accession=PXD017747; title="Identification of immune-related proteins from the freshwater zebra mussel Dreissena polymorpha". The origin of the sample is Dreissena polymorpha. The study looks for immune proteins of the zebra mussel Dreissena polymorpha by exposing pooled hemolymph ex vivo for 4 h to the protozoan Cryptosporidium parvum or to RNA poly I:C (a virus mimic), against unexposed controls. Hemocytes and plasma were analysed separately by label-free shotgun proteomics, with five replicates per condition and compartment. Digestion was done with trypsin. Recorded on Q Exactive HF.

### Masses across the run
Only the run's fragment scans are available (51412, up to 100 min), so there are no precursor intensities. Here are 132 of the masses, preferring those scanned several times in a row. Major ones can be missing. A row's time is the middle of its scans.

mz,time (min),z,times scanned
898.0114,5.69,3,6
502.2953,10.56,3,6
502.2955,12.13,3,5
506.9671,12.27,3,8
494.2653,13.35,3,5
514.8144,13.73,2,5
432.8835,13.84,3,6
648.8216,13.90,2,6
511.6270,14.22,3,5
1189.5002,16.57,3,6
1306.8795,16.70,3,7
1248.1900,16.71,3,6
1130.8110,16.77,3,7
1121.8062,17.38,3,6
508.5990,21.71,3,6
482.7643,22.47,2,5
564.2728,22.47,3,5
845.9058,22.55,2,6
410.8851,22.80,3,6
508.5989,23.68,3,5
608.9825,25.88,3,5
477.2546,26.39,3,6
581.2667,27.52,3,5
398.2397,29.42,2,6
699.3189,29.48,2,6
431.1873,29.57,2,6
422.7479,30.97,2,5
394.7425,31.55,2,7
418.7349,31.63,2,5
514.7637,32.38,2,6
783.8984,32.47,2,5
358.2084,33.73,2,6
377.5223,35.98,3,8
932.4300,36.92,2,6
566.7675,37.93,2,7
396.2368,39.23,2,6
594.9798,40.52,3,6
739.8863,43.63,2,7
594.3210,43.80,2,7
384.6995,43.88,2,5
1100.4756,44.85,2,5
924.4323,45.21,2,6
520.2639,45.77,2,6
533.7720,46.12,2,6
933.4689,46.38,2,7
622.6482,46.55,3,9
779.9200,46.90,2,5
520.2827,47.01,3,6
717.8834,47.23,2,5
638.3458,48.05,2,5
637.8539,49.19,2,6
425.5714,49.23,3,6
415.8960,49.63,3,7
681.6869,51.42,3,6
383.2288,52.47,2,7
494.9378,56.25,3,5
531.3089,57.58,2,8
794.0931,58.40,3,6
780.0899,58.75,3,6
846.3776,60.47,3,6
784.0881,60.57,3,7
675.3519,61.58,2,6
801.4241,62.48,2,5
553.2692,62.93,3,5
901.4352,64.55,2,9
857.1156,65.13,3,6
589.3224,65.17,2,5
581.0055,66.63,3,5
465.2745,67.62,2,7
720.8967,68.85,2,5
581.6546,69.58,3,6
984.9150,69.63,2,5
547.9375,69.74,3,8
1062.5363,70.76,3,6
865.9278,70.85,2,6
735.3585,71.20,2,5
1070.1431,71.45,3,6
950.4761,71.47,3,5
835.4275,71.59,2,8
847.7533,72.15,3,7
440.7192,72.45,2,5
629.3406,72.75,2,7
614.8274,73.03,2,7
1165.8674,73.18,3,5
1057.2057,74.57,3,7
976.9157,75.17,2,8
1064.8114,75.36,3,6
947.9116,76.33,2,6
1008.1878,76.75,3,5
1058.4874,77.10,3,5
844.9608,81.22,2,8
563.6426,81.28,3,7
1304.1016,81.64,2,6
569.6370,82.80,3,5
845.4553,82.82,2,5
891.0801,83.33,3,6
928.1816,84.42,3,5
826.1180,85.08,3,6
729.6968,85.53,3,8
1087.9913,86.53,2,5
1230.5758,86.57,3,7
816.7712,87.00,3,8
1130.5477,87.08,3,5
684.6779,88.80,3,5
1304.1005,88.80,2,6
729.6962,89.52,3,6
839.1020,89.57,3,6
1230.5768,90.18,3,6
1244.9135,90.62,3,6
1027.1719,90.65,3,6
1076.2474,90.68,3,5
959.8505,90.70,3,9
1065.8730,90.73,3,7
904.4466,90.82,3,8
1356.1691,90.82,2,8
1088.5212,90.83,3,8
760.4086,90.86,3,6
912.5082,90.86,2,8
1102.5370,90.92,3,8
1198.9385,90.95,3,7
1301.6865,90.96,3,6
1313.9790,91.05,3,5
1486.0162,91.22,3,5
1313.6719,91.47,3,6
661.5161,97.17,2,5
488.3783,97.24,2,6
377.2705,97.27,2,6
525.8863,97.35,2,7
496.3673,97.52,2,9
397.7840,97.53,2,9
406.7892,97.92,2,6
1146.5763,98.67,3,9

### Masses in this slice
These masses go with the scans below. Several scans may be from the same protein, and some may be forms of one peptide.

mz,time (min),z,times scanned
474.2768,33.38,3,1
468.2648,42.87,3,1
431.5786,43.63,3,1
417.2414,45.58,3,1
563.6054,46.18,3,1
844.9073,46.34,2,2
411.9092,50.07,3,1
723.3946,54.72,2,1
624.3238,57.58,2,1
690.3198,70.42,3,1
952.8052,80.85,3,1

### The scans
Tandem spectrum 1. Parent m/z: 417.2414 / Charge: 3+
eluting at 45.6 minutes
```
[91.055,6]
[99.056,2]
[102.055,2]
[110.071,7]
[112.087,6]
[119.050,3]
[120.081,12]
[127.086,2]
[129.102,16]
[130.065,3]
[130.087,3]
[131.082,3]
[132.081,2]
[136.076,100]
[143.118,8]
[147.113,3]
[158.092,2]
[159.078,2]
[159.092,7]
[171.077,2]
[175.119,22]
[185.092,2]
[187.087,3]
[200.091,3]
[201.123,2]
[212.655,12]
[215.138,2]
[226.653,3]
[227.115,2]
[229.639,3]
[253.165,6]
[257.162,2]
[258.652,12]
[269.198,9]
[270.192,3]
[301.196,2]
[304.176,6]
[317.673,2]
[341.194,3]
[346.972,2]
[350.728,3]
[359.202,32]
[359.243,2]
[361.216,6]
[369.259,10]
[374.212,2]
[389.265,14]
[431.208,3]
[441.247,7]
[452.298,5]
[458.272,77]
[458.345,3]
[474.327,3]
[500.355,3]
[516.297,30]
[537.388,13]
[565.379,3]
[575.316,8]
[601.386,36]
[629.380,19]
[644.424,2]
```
Potential peptides:
1) IRVM(+15.99)LYPSRV [99%]
Protein: Large ribosomal subunit protein eL33 (DPMN_140198, A0A9D4G7Q7)
Annotated peaks: 136.076 is Imm-Y; 458.272 is y4+; 601.386 is a5+; 359.202 is y6-NH3++; 516.297 is b4+; 629.380 is b5+; 258.652 is b4++; 369.259 is b3+; 441.247 is y4-NH3+; 361.216 is y3+; 253.165 is b2-NH3+; 112.087 is Imm-R-NH3; 452.298 is b4-CH4SO+; 341.194 is internal PSR; 565.379 is b5-CH4SO+; 270.192 is b2+; 229.639 is y4++; 127.086 is b2-NH3++; 257.162 is y2-NH3+; 185.092 is internal PS

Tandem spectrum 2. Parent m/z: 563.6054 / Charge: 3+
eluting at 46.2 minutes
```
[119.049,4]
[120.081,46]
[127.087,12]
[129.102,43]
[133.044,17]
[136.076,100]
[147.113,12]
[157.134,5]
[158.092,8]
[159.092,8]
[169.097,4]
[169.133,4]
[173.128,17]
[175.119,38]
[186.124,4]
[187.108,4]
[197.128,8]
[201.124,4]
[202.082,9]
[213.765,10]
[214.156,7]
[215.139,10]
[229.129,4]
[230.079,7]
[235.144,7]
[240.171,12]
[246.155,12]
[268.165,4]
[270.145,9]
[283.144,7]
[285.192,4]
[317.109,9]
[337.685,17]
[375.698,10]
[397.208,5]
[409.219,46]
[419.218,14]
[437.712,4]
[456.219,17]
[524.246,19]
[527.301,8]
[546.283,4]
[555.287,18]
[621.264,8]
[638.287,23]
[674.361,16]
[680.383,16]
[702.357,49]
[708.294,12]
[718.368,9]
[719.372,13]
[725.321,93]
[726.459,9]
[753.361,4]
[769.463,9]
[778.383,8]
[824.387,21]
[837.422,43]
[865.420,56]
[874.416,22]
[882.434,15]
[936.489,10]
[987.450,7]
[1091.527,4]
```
Potential peptides:
1) SPDRVFYVSNDYAR [99%]
Protein: Phosphatidylinositol-glycan-specific phospholipase D (DPMN_177083, A0A9D4E841)
Annotated peaks: 136.076 is Imm-Y; 725.321 is y6+; 865.420 is b7+; 702.357 is b6+; 120.081 is Imm-F; 409.219 is y3+; 837.422 is a7+; 175.119 is y1+; 638.287 is y5+; 824.387 is y7+; 524.246 is y4+; 555.287 is b5+; 456.219 is b4+; 674.361 is a6+; 246.155 is y2+; 708.294 is y6-NH3+; 202.082 is internal SN; 317.109 is internal SND; 158.092 is y1-NH3+; 778.383 is internal PDRVFY; 621.264 is y5-NH3+; 230.079 is internal ND; 987.450 is y8+; 229.129 is y2-NH3+; 169.097 is internal VS-H2O; 187.108 is internal VS

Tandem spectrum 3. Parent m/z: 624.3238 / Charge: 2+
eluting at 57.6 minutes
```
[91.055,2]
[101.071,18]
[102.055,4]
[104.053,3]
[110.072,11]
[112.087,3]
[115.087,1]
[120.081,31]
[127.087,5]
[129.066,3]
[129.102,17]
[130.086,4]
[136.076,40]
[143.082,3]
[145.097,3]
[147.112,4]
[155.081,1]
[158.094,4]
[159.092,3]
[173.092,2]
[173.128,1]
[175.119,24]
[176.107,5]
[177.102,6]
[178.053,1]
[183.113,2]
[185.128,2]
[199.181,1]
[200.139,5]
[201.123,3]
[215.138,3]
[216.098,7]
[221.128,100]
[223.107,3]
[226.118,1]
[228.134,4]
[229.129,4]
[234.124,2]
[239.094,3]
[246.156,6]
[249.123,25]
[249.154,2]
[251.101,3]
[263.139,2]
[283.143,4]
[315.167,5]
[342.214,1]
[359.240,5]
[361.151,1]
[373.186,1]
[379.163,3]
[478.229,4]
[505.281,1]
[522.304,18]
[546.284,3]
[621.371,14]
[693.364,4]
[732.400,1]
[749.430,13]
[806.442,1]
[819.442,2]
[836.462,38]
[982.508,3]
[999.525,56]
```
Potential peptides:
1) TFYSQVYLAR [99%]
Protein: Major facilitator superfamily (MFS) profile domain-containing protein (DPMN_092020, A0A9D4R0J4)
Annotated peaks: 221.128 is a2+; 999.525 is y8+; 136.076 is Imm-Y; 836.462 is y7+; 120.081 is Imm-F; 249.123 is b2+; 175.119 is y1+; 101.071 is Imm-Q; 522.304 is y4+; 621.371 is y5+; 749.430 is y6+; 216.098 is internal SQ; 246.156 is y2+; 200.139 is internal QV-CO; 359.240 is y3+; 315.167 is internal SQV; 228.134 is internal QV; 229.129 is y2-NH3+; 158.094 is y1-NH3+; 478.229 is internal YSQV; 223.107 is internal YS-CO; 251.101 is internal YS; 982.508 is y8-NH3+; 379.163 is internal YSQ; 112.087 is Imm-R-NH3; 819.442 is y7-NH3+; 263.139 is internal VY; 185.128 is internal LA; 505.281 is y4-NH3+; 361.151 is internal YSQ-H2O; 732.400 is y6-NH3+; 342.214 is y3-NH3+

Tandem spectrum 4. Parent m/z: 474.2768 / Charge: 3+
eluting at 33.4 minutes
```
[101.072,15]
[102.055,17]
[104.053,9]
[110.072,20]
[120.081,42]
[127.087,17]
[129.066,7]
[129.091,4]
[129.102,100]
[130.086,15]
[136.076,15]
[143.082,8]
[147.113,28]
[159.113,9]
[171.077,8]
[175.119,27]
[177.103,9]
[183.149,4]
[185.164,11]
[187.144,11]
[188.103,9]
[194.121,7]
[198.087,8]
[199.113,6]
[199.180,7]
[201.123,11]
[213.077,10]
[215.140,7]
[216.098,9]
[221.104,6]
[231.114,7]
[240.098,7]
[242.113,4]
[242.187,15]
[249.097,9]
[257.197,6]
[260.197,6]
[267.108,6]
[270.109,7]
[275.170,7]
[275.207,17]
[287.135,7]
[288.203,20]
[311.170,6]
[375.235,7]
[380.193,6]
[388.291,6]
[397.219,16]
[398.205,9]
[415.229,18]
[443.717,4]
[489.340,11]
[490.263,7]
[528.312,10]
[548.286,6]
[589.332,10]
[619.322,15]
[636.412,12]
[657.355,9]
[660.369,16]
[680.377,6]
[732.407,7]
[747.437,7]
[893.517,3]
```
Potential peptides:
1) KANTLEQFTLKK [99%]
Protein: Major facilitator superfamily (MFS) profile domain-containing protein (DPMN_092020, A0A9D4R0J4)
Annotated peaks: 129.102 is y1-H2O+; 120.081 is Imm-F; 147.113 is y1+; 415.229 is b4+; 102.055 is Imm-E; 275.207 is y2+; 397.219 is b4-H2O+; 130.086 is y1-NH3+; 101.072 is Imm-Q; 636.412 is y5+; 489.340 is y4+; 528.312 is b5+; 398.205 is b4-NH3+; 657.355 is b6+; 287.135 is internal ANT; 747.437 is y6-NH3+; 490.263 is internal QFTL; 199.113 is b4-H2O++; 388.291 is y3+; 257.197 is y2-H2O+

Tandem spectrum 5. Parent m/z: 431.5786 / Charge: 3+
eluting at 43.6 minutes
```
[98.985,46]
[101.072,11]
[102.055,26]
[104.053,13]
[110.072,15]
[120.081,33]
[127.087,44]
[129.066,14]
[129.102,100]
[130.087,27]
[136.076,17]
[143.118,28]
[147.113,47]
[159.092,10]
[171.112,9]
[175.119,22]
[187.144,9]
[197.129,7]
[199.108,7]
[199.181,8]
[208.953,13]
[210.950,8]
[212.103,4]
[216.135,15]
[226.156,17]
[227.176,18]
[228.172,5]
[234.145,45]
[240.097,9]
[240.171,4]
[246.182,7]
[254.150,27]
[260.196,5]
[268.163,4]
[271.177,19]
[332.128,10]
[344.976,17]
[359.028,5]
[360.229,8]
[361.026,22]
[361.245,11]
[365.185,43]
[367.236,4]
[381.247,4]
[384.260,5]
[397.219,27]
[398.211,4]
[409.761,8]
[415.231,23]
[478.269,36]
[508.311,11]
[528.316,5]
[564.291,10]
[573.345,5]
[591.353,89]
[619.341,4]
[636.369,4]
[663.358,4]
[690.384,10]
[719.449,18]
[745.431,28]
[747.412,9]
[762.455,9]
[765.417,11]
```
Against scan 4, this peptide measures about 128.09 Da lighter. Recurring here: that scan's b4+, b5+ and y1+. Shifted by that mass: scan 4's y3+ to 260.196 (y2+ here), y4+ to 361.245 (y3+ here), y5+ to 508.311 (y4+ here).
Potential peptides:
1) KANTLEQFTLK [99%]
Protein: Major facilitator superfamily (MFS) profile domain-containing protein (DPMN_092020, A0A9D4R0J4)
Annotated peaks: 129.102 is y1-H2O+; 147.113 is y1+; 120.081 is Imm-F; 397.219 is b4-H2O+; 130.087 is y1-NH3+; 102.055 is Imm-E; 415.231 is b4+; 765.417 is y6+; 101.072 is Imm-Q; 508.311 is y4+; 361.245 is y3+; 747.412 is y6-H2O+; 260.196 is y2+; 528.316 is b5+; 636.369 is y5+; 398.211 is b4-NH3+; 619.341 is y5-NH3+

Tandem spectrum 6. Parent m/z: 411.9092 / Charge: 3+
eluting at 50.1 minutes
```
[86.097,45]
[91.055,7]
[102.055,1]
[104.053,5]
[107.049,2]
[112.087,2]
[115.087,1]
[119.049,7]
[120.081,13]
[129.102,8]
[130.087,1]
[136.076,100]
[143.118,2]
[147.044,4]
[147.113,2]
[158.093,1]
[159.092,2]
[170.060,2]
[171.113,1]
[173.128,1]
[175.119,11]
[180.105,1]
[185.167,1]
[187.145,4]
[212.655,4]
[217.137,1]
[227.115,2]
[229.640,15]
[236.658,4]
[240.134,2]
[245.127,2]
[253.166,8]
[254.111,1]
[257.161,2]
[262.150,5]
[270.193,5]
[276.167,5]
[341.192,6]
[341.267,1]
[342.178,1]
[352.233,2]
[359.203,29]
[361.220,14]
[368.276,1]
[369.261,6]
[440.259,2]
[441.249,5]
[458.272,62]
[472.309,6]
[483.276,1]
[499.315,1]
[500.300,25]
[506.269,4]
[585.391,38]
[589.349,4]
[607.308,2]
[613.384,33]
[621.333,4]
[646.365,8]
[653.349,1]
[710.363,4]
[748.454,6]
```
Relative to scan 1, this peptide measures about 16.00 Da lighter. Recurring here: that scan's b2+, b3+, y3+, y4+ and y4++. Shifted by that mass: that scan's b4+ to 500.300, b5+ to 613.384.
Potential peptides:
1) IRVMLYPSRV [99%]
Protein: Large ribosomal subunit protein eL33 (DPMN_140198, A0A9D4G7Q7)
Annotated peaks: 136.076 is Imm-Y; 458.272 is y4+; 86.097 is Imm-L/I; 585.391 is a5+; 613.384 is b5+; 359.203 is y6-NH3++; 500.300 is b4+; 229.640 is y4++; 361.220 is y3+; 253.166 is b2-NH3+; 472.309 is a4+; 341.192 is internal PSR; 369.261 is b3+; 270.193 is b2+; 441.249 is y4-NH3+; 104.053 is Imm-M; 621.333 is y5+; 257.161 is y2-NH3+; 352.233 is b3-NH3+; 112.087 is Imm-R-NH3; 440.259 is y4-H2O+; 341.267 is a3+; 483.276 is b4-NH3+

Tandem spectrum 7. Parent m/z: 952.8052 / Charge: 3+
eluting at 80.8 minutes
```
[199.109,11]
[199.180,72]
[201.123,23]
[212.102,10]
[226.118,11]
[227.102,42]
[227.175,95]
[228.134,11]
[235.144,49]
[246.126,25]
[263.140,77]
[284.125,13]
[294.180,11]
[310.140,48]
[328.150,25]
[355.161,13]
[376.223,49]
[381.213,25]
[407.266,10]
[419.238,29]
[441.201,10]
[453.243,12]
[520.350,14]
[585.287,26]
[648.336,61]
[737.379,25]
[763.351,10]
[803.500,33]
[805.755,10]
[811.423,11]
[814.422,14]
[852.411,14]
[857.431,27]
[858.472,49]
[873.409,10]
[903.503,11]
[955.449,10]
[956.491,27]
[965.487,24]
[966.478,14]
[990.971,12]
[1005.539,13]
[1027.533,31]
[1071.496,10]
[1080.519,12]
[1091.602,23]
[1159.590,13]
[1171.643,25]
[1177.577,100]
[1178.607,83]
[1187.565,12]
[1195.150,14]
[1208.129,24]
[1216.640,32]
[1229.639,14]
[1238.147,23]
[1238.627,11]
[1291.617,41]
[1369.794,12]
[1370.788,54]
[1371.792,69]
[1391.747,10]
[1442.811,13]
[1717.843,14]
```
Potential peptides:
1) VYIVYGDASGIPETVNPDLDNLESFK selected as M+1 [90%]
Protein: Phosphatidylinositol-glycan-specific phospholipase D (DPMN_177083, A0A9D4E841)
Annotated peaks: 1177.577 is y10+; 263.140 is b2+; 235.144 is a2+; 376.223 is b3+; 310.140 is internal PET-H2O; 1291.617 is y11+; 328.150 is internal PET; 381.213 is y3+; 737.379 is y6+; 965.487 is y8+; 1717.843 is y15+; 852.411 is y7+; 1080.519 is y9+; 294.180 is y2+; 441.201 is internal PDLD

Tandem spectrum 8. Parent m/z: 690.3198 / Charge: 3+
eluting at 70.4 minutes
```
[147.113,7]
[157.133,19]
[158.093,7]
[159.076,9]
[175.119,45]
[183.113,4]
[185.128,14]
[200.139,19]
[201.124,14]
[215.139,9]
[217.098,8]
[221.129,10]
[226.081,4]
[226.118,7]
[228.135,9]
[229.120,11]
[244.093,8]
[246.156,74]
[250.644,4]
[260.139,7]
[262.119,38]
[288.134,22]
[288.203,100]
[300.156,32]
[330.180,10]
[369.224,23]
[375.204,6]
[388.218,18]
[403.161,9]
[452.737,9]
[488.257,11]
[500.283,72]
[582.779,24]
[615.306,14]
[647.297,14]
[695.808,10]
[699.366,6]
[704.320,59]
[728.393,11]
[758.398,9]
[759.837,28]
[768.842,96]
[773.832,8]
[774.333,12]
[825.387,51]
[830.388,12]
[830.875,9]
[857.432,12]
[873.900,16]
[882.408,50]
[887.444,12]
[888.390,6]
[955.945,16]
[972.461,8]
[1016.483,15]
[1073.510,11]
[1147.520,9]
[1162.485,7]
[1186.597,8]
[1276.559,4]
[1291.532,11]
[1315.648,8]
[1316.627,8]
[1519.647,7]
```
Potential peptides: no confident match

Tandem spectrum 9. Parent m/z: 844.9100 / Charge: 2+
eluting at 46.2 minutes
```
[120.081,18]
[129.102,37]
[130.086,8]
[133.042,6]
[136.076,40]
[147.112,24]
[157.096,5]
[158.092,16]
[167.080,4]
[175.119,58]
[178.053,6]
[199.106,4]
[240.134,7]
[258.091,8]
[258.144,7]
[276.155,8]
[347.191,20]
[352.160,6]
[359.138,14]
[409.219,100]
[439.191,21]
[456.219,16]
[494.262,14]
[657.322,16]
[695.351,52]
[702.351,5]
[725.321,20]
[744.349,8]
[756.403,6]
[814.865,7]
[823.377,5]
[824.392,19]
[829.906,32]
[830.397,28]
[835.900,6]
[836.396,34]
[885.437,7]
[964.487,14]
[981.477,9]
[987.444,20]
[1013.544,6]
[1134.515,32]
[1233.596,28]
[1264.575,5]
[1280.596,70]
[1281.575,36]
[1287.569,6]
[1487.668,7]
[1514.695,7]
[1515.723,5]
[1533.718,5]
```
The same neutral mass as scan 2, at another charge and at about the same time. The peaks in common include scan 2's b4+, b6+, y1+, y3+, y6+, y7+ and y8+.
Potential peptides:
1) SPDRVFYVSNDYAR [90%]
Protein: Phosphatidylinositol-glycan-specific phospholipase D (DPMN_177083, A0A9D4E841)
Annotated peaks: 409.219 is y3+; 1280.596 is b11+; 175.119 is y1+; 695.351 is y11++; 136.076 is Imm-Y; 836.396 is parent-NH3++; 1134.515 is y9+; 1233.596 is y10+; 439.191 is b4-NH3+; 987.444 is y8+; 725.321 is y6+; 824.392 is y7+; 120.081 is Imm-F; 158.092 is y1-NH3+; 456.219 is b4+; 964.487 is b8+; 744.349 is y12-NH3++; 1487.668 is y12-NH3+; 1514.695 is b13+; 835.900 is parent-H2O++; 157.096 is a2+; 702.351 is b6+; 167.080 is b2-H2O+

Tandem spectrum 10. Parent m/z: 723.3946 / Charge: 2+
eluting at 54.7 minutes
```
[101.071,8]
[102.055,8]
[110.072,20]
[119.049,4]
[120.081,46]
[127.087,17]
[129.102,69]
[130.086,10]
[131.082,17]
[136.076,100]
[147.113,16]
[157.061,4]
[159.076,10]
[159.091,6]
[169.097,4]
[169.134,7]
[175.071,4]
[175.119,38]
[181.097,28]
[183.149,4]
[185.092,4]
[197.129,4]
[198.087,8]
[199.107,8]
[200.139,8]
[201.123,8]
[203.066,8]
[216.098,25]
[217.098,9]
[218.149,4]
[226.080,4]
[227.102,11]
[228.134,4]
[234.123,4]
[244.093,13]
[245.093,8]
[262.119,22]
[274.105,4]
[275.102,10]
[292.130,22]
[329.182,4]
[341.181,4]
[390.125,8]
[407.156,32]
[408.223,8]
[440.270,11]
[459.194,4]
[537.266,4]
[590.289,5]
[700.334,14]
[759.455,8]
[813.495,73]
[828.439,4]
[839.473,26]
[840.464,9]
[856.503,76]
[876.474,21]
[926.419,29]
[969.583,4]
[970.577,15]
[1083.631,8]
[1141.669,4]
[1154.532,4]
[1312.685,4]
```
Potential peptides:
1) FNTNLPATAIGK(+43.01)R [80%]
Protein: Large ribosomal subunit protein eL33 (DPMN_140198, A0A9D4G7Q7), if the peptide is right
Annotated peaks: 856.503 is y8+; 120.081 is Imm-F; 175.119 is y1+; 839.473 is y8-NH3+; 262.119 is b2+; 245.093 is b2-NH3+; 759.455 is y7+; 1083.631 is y10+; 590.289 is b5+; 234.123 is a2+; 969.583 is y9+; 459.194 is b4-H2O+; 341.181 is internal PATA; 329.182 is internal TNL

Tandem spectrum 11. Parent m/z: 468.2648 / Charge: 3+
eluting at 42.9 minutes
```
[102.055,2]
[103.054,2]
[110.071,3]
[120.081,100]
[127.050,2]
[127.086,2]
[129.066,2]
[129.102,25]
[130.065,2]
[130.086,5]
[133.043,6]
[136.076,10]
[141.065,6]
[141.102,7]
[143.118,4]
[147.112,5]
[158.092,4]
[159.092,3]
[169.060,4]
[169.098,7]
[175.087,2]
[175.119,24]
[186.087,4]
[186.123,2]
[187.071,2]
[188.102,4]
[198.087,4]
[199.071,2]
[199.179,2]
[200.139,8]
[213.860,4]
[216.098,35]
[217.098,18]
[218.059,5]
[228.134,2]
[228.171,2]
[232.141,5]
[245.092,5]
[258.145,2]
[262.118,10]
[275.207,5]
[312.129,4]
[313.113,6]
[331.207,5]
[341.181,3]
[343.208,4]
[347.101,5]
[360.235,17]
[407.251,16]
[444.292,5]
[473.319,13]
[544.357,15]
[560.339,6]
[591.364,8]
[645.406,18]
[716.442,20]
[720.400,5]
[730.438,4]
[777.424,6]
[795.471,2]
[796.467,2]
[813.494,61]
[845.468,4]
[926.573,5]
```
Potential peptides:
1) FNTNLPATAIGKR [99%]
Protein: Large ribosomal subunit protein eL33 (DPMN_140198, A0A9D4G7Q7)
Annotated peaks: 120.081 is Imm-F; 813.494 is y8+; 216.098 is internal NT; 175.119 is y1+; 716.442 is y7+; 645.406 is y6+; 360.235 is y3+; 407.251 is y8++; 544.357 is y5+; 473.319 is y4+; 262.118 is b2+; 200.139 is internal NL-CO; 169.098 is internal PA; 141.102 is internal PA-CO; 926.573 is y9+; 245.092 is b2-NH3+; 198.087 is internal NT-H2O; 343.208 is y3-NH3+; 188.102 is internal NT-CO; 158.092 is y1-NH3+; 341.181 is internal PATA; 796.467 is y8-NH3+; 186.123 is internal GK; 228.134 is internal NL

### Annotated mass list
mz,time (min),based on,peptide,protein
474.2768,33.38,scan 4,KANTLEQFTLKK,Major facilitator superfamily (MFS) profile domain-containing protein (A0A9D4R0J4)
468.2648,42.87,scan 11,FNTNLPATAIGKR,Large ribosomal subunit protein eL33 (A0A9D4G7Q7)
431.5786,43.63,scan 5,KANTLEQFTLK,Major facilitator superfamily (MFS) profile domain-containing protein (A0A9D4R0J4)
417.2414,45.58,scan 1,IRVM(+15.99)LYPSRV,Large ribosomal subunit protein eL33 (A0A9D4G7Q7)
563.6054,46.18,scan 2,SPDRVFYVSNDYAR,Phosphatidylinositol-glycan-specific phospholipase D (A0A9D4E841)
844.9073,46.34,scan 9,SPDRVFYVSNDYAR,Phosphatidylinositol-glycan-specific phospholipase D (A0A9D4E841)
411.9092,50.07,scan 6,IRVMLYPSRV,Large ribosomal subunit protein eL33 (A0A9D4G7Q7)
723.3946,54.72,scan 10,FNTNLPATAIGK(+43.01)R (uncertain),"Large ribosomal subunit protein eL33 (A0A9D4G7Q7), if the peptide is right"
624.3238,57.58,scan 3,TFYSQVYLAR,Major facilitator superfamily (MFS) profile domain-containing protein (A0A9D4R0J4)
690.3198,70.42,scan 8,unlabelled,-
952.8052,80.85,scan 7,VYIVYGDASGIPETVNPDLDNLESFK selected as M+1,Phosphatidylinositol-glycan-specific phospholipase D (A0A9D4E841)

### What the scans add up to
- Scans 1, 6 and 11: 2 peptides of Large ribosomal subunit protein eL33 (DPMN_140198, A0A9D4G7Q7). These scans cover residues 102-124 of its 124 residues. Scan 10 may belong here too.
- Scans 2, 7 and 9: 2 peptides of Phosphatidylinositol-glycan-specific phospholipase D (DPMN_177083, A0A9D4E841). These scans cover residues 395-408 and 444-469 of its 550 residues.
- Scans 3, 4 and 5: 3 peptides of Major facilitator superfamily (MFS) profile domain-containing protein (DPMN_092020, A0A9D4R0J4). These scans cover residues 41-50 and 312-323 of its 564 residues.